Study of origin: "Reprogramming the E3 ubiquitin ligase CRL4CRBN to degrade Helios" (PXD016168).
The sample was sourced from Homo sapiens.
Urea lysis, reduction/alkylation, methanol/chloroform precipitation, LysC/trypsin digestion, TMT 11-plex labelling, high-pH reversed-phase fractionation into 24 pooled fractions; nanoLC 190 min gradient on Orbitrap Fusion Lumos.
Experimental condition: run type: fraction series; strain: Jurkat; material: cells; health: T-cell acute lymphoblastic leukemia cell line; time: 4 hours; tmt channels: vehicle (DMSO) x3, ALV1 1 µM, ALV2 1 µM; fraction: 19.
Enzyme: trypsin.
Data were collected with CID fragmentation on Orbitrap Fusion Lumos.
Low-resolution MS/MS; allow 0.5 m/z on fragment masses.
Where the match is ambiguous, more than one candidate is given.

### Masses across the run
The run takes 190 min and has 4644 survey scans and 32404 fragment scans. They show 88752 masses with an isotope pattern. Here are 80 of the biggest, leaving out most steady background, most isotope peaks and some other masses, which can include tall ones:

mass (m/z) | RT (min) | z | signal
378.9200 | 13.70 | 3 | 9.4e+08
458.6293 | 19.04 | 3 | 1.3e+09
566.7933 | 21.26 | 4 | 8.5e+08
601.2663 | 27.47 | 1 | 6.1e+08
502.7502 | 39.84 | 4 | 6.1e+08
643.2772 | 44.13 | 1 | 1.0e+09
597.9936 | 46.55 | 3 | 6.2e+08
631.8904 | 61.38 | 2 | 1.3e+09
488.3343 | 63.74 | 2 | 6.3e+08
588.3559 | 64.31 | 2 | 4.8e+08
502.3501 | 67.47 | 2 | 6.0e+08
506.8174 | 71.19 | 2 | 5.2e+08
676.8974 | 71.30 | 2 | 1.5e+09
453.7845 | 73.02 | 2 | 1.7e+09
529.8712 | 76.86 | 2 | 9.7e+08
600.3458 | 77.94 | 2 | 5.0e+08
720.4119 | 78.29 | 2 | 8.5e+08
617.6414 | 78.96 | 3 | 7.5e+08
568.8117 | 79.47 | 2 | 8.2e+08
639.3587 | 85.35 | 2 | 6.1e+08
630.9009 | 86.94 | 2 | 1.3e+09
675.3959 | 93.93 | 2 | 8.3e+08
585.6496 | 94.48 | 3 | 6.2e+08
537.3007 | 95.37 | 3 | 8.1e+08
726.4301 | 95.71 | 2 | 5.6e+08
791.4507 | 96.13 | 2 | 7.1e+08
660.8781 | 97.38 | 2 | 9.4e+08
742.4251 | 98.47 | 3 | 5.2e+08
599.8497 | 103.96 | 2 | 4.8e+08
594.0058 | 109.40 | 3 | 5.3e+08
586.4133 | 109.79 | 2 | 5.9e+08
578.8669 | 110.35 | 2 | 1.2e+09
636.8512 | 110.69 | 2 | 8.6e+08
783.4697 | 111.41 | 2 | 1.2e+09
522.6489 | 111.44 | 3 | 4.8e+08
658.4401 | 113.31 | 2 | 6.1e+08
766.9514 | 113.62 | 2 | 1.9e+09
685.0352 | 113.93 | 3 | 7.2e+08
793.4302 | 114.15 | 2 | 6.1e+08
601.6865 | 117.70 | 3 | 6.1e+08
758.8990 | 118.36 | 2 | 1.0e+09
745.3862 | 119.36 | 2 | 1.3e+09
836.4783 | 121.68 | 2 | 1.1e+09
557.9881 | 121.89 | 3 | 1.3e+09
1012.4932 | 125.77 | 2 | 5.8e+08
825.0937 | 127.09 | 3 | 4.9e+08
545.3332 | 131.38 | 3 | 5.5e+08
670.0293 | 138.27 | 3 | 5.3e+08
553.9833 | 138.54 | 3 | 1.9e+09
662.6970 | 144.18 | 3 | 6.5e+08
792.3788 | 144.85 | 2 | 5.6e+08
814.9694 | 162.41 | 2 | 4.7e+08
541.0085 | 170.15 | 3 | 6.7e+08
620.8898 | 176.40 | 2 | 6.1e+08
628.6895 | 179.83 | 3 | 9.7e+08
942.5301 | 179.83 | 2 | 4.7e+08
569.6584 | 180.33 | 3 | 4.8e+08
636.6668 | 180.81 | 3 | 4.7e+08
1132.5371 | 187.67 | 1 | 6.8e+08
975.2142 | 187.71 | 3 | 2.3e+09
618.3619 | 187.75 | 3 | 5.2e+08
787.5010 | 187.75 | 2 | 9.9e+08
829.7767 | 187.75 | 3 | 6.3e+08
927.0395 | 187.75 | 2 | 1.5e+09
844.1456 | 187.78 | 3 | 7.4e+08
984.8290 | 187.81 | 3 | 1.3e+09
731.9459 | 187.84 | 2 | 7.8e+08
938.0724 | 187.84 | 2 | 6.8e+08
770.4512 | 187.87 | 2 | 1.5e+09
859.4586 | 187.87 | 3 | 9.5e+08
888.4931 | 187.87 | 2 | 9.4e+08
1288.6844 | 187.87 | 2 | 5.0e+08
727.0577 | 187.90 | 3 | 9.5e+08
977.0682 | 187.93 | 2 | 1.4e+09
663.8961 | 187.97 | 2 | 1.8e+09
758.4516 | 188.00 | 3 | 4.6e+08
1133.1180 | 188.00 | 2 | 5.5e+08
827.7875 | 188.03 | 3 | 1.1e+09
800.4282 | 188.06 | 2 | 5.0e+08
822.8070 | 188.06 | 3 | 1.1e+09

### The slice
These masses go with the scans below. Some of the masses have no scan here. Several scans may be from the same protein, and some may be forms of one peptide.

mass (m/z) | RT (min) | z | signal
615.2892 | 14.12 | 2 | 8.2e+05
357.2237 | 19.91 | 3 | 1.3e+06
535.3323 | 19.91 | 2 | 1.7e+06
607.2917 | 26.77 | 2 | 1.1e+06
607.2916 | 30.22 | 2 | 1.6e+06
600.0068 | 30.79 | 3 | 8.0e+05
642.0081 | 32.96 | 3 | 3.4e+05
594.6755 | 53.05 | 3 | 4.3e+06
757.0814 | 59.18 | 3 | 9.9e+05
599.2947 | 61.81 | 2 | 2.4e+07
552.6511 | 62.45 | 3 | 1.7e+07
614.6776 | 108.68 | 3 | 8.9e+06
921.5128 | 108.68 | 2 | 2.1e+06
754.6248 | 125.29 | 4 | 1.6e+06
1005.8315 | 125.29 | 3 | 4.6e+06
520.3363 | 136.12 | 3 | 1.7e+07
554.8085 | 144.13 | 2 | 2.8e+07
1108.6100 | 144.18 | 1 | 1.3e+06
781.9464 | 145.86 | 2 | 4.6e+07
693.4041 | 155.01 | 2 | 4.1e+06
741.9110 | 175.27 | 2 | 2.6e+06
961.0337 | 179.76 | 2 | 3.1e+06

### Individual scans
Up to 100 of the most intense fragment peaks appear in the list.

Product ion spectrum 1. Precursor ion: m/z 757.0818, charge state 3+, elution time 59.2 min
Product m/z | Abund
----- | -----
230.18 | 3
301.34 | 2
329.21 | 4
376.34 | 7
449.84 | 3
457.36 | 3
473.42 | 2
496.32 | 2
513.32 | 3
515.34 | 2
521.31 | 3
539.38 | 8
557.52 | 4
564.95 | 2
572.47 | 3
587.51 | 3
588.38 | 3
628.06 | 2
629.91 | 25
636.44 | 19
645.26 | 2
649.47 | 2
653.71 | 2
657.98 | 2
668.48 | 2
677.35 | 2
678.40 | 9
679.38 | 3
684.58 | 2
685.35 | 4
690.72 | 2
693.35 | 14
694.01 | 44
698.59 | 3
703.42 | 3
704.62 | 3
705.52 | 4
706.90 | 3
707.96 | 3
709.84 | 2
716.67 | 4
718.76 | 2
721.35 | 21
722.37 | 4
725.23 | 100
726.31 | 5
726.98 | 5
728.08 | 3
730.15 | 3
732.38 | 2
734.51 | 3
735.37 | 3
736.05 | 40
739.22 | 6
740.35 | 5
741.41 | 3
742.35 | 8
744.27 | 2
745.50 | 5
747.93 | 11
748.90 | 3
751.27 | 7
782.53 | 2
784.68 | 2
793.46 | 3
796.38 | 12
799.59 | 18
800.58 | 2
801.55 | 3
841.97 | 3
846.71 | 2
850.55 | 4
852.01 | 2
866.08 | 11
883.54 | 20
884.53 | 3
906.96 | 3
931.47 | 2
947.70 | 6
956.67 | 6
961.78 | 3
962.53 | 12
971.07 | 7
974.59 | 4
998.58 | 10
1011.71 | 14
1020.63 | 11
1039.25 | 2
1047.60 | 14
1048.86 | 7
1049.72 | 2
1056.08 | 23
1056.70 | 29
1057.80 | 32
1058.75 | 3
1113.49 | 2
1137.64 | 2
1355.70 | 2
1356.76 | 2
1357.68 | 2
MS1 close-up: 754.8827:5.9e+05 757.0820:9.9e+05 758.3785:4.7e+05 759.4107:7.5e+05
Matched peaks:
b1+	329.21
y1+	376.34
b2+	457.36
y2+	539.38
y7++	557.52
b7++	636.44
y3+	668.48
b8++	694.01
y8++	736.05
y9++	793.46
b5+	799.59
b5+ iso1	800.58
b10++	801.55
y10++	850.55
b11++	866.08
y5+	883.54
y5+ iso1	884.53
y11++	906.96
b12++	947.70
y12++	971.07
y6+	998.58
Proposed peptide: [+229.1629]-VQINDK[+229.1629]DDTNEYK[+229.1629] (99%)
From: Son of sevenless homolog 1 (SOS1, Q07889)

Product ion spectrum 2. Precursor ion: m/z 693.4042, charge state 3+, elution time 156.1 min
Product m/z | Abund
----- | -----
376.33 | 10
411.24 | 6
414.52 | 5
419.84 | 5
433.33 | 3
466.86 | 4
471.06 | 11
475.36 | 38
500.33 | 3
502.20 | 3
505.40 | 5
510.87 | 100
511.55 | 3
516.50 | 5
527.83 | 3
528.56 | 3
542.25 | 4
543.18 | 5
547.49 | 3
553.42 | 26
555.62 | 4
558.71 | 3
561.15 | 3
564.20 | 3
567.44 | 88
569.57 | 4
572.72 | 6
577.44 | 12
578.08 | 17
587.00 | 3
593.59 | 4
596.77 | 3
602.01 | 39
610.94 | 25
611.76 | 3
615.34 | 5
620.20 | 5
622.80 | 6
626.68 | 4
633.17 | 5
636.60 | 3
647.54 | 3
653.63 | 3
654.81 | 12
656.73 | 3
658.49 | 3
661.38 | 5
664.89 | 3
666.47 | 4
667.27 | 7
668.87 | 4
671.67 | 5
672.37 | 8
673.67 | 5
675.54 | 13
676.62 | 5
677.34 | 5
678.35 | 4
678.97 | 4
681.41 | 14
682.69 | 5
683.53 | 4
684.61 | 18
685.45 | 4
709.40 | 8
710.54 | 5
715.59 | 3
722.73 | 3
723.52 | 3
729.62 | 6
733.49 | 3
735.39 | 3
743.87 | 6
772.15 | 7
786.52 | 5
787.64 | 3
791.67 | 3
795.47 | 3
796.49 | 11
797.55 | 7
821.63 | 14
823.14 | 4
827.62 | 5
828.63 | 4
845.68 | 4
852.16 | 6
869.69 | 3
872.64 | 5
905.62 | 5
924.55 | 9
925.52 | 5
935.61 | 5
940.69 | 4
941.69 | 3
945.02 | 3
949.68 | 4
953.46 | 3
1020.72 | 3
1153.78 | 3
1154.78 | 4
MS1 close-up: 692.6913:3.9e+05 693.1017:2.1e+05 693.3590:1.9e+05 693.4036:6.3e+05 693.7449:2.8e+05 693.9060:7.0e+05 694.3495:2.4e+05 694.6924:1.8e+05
Matched peaks:
y1+	376.33
b7++	471.06
y2+	505.40
b9++	577.44
y4+	709.40
y4+ iso1	710.54
y5+	796.49
y5+ iso1	797.55
b6+	827.62
y6+	924.55
y6+ iso1	925.52
b7+	940.69
b9+	1153.78
Proposed peptide: [+229.1629]-QAITALLNVQSGM[+15.9949]EK[+229.1629] selected as M+1 (35%); alternatively another sequence or form (65%)
From: Son of sevenless homolog 1 (SOS1, Q07889), if the peptide is right

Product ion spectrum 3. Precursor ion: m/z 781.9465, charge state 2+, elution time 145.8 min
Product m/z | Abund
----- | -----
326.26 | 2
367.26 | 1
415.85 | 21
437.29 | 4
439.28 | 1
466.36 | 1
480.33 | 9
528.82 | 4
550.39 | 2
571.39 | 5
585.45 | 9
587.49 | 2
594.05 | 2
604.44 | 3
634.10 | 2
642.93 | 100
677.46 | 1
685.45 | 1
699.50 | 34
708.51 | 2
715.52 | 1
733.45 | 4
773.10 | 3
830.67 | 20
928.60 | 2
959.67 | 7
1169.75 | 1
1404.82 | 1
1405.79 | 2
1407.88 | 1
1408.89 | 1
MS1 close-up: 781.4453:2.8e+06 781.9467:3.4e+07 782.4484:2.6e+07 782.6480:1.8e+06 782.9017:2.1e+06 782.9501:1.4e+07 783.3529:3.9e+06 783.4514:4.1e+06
Matched peaks:
y7-H2O++ or b3++	415.85
b4++	480.33
b5++	528.82
b6++	585.45
b1+	587.49
y5+	604.44
b7++	642.93
b8++	699.50
y6+	733.45
parent-H2O++	773.10
b3+	830.67
b4+	959.67
b6+	1169.75
Proposed peptide: [+229.1629]-K[+229.1629]QDEPIDLF (99%)
From: T-complex protein 1 subunit zeta (CCT6A, P40227)

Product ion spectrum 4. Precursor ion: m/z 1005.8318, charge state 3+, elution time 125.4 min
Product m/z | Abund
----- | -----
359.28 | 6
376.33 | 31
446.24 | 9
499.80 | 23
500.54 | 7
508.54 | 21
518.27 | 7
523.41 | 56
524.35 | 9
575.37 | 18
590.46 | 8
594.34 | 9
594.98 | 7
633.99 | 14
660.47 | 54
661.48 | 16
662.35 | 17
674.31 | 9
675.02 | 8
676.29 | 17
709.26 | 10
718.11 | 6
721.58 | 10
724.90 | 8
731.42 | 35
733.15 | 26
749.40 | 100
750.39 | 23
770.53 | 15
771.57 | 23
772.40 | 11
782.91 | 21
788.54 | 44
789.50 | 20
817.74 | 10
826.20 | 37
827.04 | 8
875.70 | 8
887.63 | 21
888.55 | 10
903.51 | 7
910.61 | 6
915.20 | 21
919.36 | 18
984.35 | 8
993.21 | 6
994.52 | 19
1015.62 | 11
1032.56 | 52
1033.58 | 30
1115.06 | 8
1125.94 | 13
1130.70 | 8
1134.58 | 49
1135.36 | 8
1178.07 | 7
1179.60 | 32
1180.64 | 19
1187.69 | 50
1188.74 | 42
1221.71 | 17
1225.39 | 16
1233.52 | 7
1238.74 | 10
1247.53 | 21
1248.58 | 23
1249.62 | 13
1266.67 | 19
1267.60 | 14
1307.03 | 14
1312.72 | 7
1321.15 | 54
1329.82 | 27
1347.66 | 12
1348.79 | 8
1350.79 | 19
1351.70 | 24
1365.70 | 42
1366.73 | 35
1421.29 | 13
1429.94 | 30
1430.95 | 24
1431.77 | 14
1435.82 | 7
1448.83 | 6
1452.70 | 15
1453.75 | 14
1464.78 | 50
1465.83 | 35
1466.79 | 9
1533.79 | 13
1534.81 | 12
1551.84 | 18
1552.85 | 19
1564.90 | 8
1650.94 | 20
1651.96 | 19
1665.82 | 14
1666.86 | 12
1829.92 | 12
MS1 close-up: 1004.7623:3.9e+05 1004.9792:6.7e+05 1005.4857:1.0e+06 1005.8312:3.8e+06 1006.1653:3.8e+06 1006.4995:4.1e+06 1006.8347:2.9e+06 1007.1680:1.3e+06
Matched peaks:
b1+	359.28
y1+	376.33
b2+	446.24
y6++	508.54
y2+	523.41
y2+ iso1	524.35
b3+	575.37
b9++	590.46
y8++	594.34
y3+	660.47
y3+ iso1	661.48
b4+	662.35
b5-H2O+	731.42
y10++	733.15
b5+	749.40
b5+ iso1	750.39
y4-H2O+	770.53
y4+	788.54
y4+ iso1	789.50
y12++	826.20
y13++	875.70
y5+	887.63
y5+ iso1	888.55
b7+	903.51
b15++	915.20
y14++	919.36
y6+	1015.62
b8+	1032.56
b8+ iso1	1033.58
y7+	1130.70
b9+	1179.60
b9+ iso1	1180.64
y8+	1187.69
y8+ iso1	1188.74
b10-H2O+	1248.58
b10-H2O+ iso1	1249.62
b10+	1266.67
b10+ iso1	1267.60
b11-H2O+	1347.66
b11-H2O+ iso1	1348.79
y9+	1350.79
b11+	1365.70
b11+ iso1	1366.73
b12+	1452.70
b12+ iso1	1453.75
y10+	1464.78
y10+ iso1	1465.83
b13-H2O+	1533.79
b13-H2O+ iso1	1534.81
b13+	1551.84
b13+ iso1	1552.85
y12+	1650.94
y12+ iso1	1651.96
b14+	1665.82
b14+ iso1	1666.86
Proposed peptide: [+229.1629]-ESESSPGEFSVSVNYGDQVQHFK[+229.1629] (99%)
From: GRB2-related adapter protein (GRAP, Q13588)

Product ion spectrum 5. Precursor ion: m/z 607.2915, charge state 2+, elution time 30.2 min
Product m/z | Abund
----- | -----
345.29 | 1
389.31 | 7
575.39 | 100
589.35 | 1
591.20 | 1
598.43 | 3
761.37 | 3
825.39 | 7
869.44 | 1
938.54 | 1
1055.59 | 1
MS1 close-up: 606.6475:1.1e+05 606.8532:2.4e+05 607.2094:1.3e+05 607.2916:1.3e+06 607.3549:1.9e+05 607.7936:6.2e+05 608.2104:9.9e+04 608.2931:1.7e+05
Matched peaks:
b1+	345.29
y3+	389.31
parent-H2O++	598.43
b5+	825.39
y7+	869.44
b6+	938.54
Proposed peptide: [+229.1629]-DMM[+15.9949]SDLTR (50%); alternatively [+229.1629]-DM[+15.9949]MSDLTR (40%)
From: Engulfment and cell motility protein 1 (ELMO1, Q92556)

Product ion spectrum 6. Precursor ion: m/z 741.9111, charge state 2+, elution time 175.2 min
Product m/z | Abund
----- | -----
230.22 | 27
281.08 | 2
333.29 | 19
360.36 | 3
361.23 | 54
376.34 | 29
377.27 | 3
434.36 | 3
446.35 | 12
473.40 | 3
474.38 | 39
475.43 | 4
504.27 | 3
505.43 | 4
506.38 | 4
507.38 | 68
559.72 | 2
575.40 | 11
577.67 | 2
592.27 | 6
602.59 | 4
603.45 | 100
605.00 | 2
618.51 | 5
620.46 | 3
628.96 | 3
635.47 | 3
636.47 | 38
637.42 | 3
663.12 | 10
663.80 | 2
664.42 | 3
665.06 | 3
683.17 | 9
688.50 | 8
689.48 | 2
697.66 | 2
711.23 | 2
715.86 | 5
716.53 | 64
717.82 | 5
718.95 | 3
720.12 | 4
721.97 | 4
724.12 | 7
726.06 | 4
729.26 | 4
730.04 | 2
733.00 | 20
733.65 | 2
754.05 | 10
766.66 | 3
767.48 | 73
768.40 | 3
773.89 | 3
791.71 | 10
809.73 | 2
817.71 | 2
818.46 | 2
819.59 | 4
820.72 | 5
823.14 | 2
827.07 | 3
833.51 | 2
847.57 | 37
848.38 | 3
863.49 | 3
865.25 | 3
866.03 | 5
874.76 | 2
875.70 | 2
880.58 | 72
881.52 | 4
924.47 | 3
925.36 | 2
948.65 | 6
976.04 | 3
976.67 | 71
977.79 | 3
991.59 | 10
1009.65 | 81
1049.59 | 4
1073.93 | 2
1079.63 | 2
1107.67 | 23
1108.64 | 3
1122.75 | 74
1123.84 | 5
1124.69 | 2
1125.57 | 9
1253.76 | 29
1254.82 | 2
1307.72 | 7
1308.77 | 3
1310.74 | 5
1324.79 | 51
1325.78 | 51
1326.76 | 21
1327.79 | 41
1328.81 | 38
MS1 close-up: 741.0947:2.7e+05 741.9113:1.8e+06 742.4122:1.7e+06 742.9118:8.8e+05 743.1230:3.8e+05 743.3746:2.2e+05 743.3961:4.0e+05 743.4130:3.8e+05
Matched peaks:
a1+	333.29
b1+	361.23
y1+	376.34
y1+ iso1	377.27
a2+	446.35
b2+	474.38
b2+ iso1	475.43
y6++	505.43
y2+	507.38
a3+	575.40
b3+	603.45
y3-H2O+	618.51
y3+	636.47
y3+ iso1	637.42
a4+	688.50
b4+	716.53
parent-H2O++	733.00
y4+	767.48
y4+ iso1	768.40
a5+	819.59
b5+	847.57
b5+ iso1	848.38
y5+	880.58
y5+ iso1	881.52
a6+	948.65
b6+	976.67
b6+ iso1	977.79
y6-H2O+	991.59
y6+	1009.65
a7+	1079.63
b7+	1107.67
b7+ iso1	1108.64
y7+	1122.75
y7+ iso1	1123.84
Proposed peptide: [+229.1629]-MIEIMEMK[+229.1629] (99%)
From: T-complex protein 1 subunit zeta (CCT6A, P40227)

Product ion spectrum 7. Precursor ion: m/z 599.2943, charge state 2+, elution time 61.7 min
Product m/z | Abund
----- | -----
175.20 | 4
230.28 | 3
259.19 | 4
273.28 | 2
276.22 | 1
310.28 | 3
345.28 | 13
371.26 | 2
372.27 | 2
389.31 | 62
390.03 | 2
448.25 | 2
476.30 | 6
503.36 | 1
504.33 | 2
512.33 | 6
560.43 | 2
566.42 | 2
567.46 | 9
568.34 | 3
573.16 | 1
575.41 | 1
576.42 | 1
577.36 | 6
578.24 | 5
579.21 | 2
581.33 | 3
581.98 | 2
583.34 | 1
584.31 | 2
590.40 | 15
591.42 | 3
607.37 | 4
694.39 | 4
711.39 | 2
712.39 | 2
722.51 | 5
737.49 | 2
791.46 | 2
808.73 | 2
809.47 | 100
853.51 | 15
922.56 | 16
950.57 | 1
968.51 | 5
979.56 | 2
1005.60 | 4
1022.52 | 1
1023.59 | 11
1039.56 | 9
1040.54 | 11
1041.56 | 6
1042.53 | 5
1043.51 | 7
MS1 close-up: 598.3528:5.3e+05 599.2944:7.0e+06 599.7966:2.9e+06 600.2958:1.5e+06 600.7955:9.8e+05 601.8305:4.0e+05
Matched peaks:
y1+	175.20
y2-NH3+	259.19
y2+	276.22
b1+	345.28
y3-NH3+	372.27
y3+	389.31
b2+	476.30
parent-H2O++	590.40
b3+	607.37
b4+	694.39
y6+	722.51
b5-H2O+	791.46
b5+	809.47
y7+	853.51
b6+	922.56
b7-H2O+	1005.60
b7+	1023.59
Proposed peptide: [+229.1629]-DMMSDLTR (99%)
From: Engulfment and cell motility protein 1 (ELMO1, Q92556)

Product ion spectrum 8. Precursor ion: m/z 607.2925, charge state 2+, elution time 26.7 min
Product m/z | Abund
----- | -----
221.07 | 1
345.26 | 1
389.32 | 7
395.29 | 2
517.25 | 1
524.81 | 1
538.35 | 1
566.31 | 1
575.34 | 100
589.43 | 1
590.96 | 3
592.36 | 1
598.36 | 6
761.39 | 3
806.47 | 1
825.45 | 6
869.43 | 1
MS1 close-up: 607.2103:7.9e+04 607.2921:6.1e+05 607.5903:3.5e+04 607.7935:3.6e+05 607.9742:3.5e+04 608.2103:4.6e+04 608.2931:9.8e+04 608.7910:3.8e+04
Relative to scan 7, the neutral mass is about 16.00 Da heavier. The peaks in common include scan 7's b1+ and y3+. Shifted by that mass: that scan's b5+ to 825.45.
Matched peaks:
b1+	345.26
y3+	389.32
parent-H2O++	598.36
b5+	825.45
Proposed peptide: [+229.1629]-DMM[+15.9949]SDLTR (50%); alternatively [+229.1629]-DM[+15.9949]MSDLTR (40%)
From: Engulfment and cell motility protein 1 (ELMO1, Q92556)

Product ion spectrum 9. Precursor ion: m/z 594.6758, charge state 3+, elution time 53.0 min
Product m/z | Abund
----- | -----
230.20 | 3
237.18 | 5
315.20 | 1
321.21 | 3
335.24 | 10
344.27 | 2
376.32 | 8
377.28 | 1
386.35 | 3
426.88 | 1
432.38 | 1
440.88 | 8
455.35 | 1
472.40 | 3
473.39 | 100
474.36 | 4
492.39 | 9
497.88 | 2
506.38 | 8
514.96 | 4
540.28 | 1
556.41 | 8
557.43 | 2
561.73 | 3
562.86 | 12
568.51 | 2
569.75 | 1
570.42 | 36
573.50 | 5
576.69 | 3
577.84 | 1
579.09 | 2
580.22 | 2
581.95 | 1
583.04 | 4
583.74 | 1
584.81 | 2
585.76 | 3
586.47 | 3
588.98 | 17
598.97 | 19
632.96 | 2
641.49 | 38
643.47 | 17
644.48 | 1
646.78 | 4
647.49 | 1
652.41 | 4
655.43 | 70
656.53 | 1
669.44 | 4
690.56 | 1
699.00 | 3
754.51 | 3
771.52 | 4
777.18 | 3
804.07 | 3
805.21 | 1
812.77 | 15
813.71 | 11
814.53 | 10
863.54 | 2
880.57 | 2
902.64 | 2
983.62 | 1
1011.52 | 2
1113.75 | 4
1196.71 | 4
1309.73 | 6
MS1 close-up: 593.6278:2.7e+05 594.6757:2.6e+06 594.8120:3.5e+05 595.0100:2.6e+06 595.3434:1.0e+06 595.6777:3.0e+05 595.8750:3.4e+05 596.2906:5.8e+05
Matched peaks:
y2++	237.18
b4++	335.24
y1+	376.32
y1+ iso1	377.28
b1+	386.35
b6++	440.88
y2+	473.39
y2+ iso1	474.36
b7++	506.38
b8++	570.42
y3+	586.47
parent-H2O+++	588.98
b9++	598.97
y10-H2O++ or a4+	641.49
y4+	643.47
y4+ iso1	644.48
b4-NH3+	652.41
b10++	655.43
b4+	669.44
y11++	699.00
y5-NH3+	754.51
y5+	771.52
b6-NH3+	863.54
b6+	880.57
b7+	1011.52
y8+	1113.75
b9+	1196.71
b10+	1309.73
Proposed peptide: [+229.1629]-RPGEPNMQGIPK[+229.1629] (99%)
From: Integrator complex subunit 6 (INTS6, Q9UL03)

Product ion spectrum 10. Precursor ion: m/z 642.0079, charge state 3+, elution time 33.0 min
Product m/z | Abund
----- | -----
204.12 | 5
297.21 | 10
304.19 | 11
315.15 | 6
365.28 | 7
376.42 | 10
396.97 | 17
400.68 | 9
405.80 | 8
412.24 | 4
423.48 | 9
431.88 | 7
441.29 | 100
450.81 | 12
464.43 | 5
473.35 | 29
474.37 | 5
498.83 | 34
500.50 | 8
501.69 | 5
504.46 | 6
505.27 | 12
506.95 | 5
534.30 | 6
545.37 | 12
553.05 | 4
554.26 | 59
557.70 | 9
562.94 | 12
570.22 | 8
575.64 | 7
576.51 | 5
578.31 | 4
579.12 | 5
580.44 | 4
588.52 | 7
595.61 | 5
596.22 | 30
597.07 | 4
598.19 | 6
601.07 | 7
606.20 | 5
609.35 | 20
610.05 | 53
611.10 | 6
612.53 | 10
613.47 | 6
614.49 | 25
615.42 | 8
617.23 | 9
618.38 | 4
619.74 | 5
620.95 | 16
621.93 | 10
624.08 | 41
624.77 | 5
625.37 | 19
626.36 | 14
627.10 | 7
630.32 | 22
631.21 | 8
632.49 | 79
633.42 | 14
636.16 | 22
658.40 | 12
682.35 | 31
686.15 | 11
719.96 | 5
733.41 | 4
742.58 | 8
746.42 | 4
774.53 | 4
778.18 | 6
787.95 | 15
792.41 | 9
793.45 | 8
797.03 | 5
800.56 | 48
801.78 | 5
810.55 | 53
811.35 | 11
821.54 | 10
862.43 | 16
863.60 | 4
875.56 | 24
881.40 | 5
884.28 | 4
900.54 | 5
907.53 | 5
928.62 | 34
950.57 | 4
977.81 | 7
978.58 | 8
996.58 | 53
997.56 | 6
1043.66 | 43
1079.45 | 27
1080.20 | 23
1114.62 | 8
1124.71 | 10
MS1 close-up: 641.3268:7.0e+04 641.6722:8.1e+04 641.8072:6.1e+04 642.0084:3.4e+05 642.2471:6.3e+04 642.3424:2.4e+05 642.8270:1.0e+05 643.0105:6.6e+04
Matched peaks:
y2+	304.19
y6++	405.80
y3+	441.29
y8++	498.83
b3+	545.37
y4+	554.26
y9++	562.94
b4-H2O+	614.49
b4-H2O+ iso1	615.42
b4+	632.49
b4+ iso1	633.42
parent-H2O+++	636.16
y5+	682.35
b11++	686.15
b12++	742.58
b6+	800.56
y6+	810.55
b14++	875.56
b7+	928.62
y8-H2O+	978.58
y8+	996.58
y8+ iso1	997.56
b8+	1043.66
b9+	1114.62
y9+	1124.71
Proposed peptide: [+229.1629]-LTTSPAQN[+0.9840]AQQLHER (99%)
From: Engulfment and cell motility protein 1 (ELMO1, Q92556)

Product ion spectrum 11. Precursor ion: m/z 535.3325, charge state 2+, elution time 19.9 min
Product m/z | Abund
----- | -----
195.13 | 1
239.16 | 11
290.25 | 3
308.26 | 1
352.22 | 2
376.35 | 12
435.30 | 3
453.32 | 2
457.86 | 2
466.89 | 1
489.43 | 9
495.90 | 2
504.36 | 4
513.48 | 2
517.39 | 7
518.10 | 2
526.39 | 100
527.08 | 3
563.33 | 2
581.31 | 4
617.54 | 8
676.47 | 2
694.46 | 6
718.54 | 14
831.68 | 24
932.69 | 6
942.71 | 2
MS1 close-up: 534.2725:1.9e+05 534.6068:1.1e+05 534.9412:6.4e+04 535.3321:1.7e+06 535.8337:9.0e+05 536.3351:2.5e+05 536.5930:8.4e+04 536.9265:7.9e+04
Matched peaks:
b2+	239.16
b3+	352.22
y1+	376.35
b4-H2O+	435.30
b4+	453.32
y2+	489.43
parent-H2O++	526.39
b5-H2O+	563.33
b5+	581.31
y3+	617.54
b6-H2O+	676.47
b6+	694.46
y4+	718.54
y5+	831.68
y6+	932.69
Proposed peptide: HTLTQIK[+229.1629] (99%)
From: T-complex protein 1 subunit zeta (CCT6A, P40227)

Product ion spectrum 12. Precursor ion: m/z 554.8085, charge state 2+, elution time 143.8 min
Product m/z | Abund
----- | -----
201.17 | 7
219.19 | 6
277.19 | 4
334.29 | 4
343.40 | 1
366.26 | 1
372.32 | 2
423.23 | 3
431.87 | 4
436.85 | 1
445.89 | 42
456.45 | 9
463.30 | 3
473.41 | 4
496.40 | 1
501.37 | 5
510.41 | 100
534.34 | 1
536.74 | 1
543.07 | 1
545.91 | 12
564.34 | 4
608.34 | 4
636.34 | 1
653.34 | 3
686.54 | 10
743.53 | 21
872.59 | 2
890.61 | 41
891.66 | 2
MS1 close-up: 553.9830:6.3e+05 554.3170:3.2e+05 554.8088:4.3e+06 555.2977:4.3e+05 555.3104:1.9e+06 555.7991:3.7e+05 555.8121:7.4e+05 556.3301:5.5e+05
Matched peaks:
y2-H2O+	201.17
y2+	219.19
y3+	366.26
y4+	423.23
b2+	456.45
y5-H2O+	534.34
parent-H2O++	545.91
y6+	653.34
b4+	686.54
b5+	743.53
b6-H2O+	872.59
b6+	890.61
b6+ iso1	891.66
Proposed peptide: [+229.1629]-IITEGFEA (99%)
From: T-complex protein 1 subunit zeta (CCT6A, P40227)

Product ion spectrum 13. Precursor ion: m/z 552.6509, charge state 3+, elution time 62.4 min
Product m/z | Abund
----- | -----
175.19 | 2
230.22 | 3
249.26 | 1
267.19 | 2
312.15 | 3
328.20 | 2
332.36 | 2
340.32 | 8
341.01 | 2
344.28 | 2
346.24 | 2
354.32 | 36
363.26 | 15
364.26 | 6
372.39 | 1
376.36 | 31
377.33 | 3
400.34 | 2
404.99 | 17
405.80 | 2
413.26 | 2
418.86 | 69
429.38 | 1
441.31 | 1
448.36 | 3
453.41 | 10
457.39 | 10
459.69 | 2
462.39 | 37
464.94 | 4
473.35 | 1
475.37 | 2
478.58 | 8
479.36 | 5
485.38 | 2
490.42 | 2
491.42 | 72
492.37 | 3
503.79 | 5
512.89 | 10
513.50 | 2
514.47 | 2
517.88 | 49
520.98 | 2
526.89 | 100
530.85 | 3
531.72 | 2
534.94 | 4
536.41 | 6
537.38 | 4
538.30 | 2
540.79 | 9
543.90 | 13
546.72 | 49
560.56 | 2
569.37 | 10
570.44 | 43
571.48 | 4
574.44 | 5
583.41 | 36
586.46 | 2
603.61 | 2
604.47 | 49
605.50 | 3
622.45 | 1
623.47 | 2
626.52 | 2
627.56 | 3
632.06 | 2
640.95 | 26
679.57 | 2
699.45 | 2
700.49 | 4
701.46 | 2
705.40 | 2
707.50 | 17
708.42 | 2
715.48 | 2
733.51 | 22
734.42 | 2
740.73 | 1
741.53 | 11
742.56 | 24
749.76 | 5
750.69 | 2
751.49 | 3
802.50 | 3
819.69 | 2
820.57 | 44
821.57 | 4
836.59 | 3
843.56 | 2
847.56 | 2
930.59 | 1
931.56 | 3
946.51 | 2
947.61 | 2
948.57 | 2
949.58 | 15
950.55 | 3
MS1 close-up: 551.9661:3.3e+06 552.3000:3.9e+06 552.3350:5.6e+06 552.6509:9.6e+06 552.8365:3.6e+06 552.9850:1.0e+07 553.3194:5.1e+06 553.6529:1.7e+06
Matched peaks:
b4++	354.32
y7+++	363.26
y1+	376.36
y1+ iso1	377.33
b5++	418.86
b6-H2O++	453.41
b2+	457.39
b6++	462.39
y2+	491.42
y2+ iso1	492.37
b7-H2O++	517.88
b7++	526.89
y7++	543.90
parent-H2O+++	546.72
b3+	570.44
b3+ iso1	571.48
b8++	583.41
y3+	604.47
y3+ iso1	605.50
b9++	640.95
b4+	707.50
b4+ iso1	708.42
y4-H2O+	715.48
y4+	733.51
y4+ iso1	734.42
y5-H2O+	802.50
y5+	820.57
y5+ iso1	821.57
b5+	836.59
y6-H2O+	931.56
y6+	949.58
y6+ iso1	950.55
Proposed peptide: [+229.1629]-NILHESEIDK[+229.1629] (99%)
From: Pre-mRNA-splicing factor CWC22 homolog (CWC22, Q9HCG8)

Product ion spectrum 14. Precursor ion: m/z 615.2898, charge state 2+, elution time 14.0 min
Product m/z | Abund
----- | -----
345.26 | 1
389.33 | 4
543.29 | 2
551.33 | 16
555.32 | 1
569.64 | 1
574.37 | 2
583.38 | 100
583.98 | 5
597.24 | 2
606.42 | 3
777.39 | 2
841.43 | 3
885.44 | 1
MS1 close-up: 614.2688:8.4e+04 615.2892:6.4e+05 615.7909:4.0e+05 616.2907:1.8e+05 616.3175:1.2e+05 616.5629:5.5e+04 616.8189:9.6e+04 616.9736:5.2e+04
Compared with scan 7, the neutral mass is about 31.99 Da heavier. Recurring here: that scan's b1+ and y3+. Moved by the same mass: that scan's b5+ to 841.43.
Matched peaks:
b1+	345.26
y3+	389.33
y5-NH3+	574.37
parent-H2O++	606.42
b5+	841.43
Proposed peptide: [+229.1629]-DM[+15.9949]M[+15.9949]SDLTR (90%)
From: Engulfment and cell motility protein 1 (ELMO1, Q92556)

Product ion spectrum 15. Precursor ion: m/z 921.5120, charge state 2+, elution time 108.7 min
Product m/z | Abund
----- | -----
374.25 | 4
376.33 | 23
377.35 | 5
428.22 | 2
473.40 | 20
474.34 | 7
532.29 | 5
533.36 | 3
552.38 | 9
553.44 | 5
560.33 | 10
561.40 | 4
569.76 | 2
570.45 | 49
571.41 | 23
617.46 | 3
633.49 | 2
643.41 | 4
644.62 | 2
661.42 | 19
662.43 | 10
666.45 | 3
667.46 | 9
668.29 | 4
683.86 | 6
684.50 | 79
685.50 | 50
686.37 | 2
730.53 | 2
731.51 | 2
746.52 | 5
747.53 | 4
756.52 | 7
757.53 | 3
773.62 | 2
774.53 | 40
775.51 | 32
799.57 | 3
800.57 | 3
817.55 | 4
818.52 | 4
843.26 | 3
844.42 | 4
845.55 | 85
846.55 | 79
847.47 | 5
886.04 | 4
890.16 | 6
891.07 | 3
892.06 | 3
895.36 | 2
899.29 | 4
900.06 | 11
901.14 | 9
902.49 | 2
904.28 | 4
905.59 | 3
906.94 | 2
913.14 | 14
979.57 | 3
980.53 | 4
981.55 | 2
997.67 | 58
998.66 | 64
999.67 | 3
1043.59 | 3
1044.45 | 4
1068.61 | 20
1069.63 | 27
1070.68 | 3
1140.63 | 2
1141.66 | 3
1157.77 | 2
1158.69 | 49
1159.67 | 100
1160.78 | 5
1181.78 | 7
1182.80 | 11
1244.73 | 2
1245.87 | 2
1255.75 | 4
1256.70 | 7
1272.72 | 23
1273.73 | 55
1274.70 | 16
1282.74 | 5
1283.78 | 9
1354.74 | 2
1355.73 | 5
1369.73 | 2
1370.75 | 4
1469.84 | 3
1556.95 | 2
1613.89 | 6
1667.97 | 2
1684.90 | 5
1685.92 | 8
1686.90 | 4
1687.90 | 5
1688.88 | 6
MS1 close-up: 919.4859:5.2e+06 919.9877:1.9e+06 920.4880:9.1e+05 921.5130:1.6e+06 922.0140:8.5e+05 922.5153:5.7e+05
Matched peaks:
b2+	374.25
y1+	376.33
y1+ iso1	377.35
y2+	473.40
y2+ iso1	474.34
a3+	532.29
y3-H2O+	552.38
b3+	560.33
b3+ iso1	561.40
y3+	570.45
y3+ iso1	571.41
b4-H2O+	643.41
b4+	661.42
b4+ iso1	662.43
y4-H2O+	666.45
y4-NH3+	667.46
y4-NH3+ iso1	668.29
y4+	684.50
a5+	746.52
b5-H2O+	756.52
b5-H2O+ iso1	757.53
b5+	774.53
y5+	799.57
a6+	817.55
b6+	845.55
y7-H2O+	979.57
y7-NH3+	980.53
y7-NH3+ iso1	981.55
y7+	997.67
b8+	1043.59
y8+	1068.61
b9-H2O+	1140.63
b9+	1158.69
y9+	1181.78
a10+	1244.73
b10-NH3+	1255.75
b10+	1272.72
y10+	1282.74
b11+	1369.73
Proposed peptide: [+229.1629]-GSWTLAPTDNPPK[+229.1629] (99%)
From: Docking protein 1 (DOK1, Q99704)

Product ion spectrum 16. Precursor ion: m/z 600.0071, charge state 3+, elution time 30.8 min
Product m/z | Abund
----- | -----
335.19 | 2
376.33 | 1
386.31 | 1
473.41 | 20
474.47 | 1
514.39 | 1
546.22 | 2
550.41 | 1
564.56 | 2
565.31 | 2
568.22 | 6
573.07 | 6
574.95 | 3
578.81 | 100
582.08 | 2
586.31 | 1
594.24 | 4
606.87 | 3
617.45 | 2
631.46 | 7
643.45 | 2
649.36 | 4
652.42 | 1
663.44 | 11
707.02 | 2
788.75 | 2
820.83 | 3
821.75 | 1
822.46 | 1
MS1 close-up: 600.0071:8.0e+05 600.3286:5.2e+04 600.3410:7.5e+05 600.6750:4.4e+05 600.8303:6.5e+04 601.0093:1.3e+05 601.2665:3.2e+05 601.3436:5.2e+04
Compared with scan 9, the neutral mass is about 15.99 Da heavier. The peaks in common include that scan's y2+ and y4+. Moved by the same mass, divided by the ion's charge: that scan's b9++ to 606.87, b10++ to 663.44.
Matched peaks:
y2+	473.41
y2+ iso1	474.47
parent-H2O+++	594.24
b9++	606.87
y4+	643.45
y10-H2O++	649.36
b10++	663.44
Proposed peptide: [+229.1629]-RPGEPNM[+15.9949]QGIPK[+229.1629] (99%)
From: Integrator complex subunit 6 (INTS6, Q9UL03)

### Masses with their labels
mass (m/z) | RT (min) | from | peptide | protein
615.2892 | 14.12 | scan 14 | [+229.1629]-DM[+15.9949]M[+15.9949]SDLTR | ELMO1
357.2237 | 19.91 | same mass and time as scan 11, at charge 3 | HTLTQIK[+229.1629] | CCT6A
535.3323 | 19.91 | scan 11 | HTLTQIK[+229.1629] | CCT6A
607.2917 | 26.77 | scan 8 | [+229.1629]-DMM[+15.9949]SDLTR (site uncertain) | ELMO1
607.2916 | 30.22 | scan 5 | [+229.1629]-DMM[+15.9949]SDLTR (site uncertain) | ELMO1
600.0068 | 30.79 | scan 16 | [+229.1629]-RPGEPNM[+15.9949]QGIPK[+229.1629] | INTS6
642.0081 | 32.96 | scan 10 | [+229.1629]-LTTSPAQN[+0.9840]AQQLHER | ELMO1
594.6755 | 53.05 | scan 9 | [+229.1629]-RPGEPNMQGIPK[+229.1629] | INTS6
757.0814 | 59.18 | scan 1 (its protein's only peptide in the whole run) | [+229.1629]-VQINDK[+229.1629]DDTNEYK[+229.1629] | SOS1 (rests on one peptide)
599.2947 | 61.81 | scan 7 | [+229.1629]-DMMSDLTR | ELMO1
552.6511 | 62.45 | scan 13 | [+229.1629]-NILHESEIDK[+229.1629] | CWC22
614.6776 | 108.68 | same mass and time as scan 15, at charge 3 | [+229.1629]-GSWTLAPTDNPPK[+229.1629] | DOK1
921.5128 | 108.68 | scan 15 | [+229.1629]-GSWTLAPTDNPPK[+229.1629] | DOK1
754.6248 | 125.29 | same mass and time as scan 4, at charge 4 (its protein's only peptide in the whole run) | [+229.1629]-ESESSPGEFSVSVNYGDQVQHFK[+229.1629] | GRAP (rests on one peptide)
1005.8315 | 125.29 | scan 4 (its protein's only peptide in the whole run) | [+229.1629]-ESESSPGEFSVSVNYGDQVQHFK[+229.1629] | GRAP (rests on one peptide)
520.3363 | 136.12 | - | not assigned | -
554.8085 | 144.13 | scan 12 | [+229.1629]-IITEGFEA | CCT6A
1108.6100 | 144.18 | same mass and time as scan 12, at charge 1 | [+229.1629]-IITEGFEA | CCT6A
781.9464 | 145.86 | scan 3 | [+229.1629]-K[+229.1629]QDEPIDLF | CCT6A
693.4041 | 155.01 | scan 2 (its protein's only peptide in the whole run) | [+229.1629]-QAITALLNVQSGM[+15.9949]EK[+229.1629] selected as M+1 (only a guess) | SOS1, if the peptide is right (rests on one peptide)
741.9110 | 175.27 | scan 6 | [+229.1629]-MIEIMEMK[+229.1629] | CCT6A
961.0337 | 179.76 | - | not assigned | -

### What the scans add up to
- Scans 3, 6, 11 and 12: 4 peptides of T-complex protein 1 subunit zeta (CCT6A, P40227). These scans cover residues 118-125, 181-197 and 382-388 of its 531 residues.
- Scans 5, 7, 8, 10 and 14: 2 peptides of Engulfment and cell motility protein 1 (ELMO1, Q92556). These scans cover residues 77-91 and 676-683 of its 727 residues.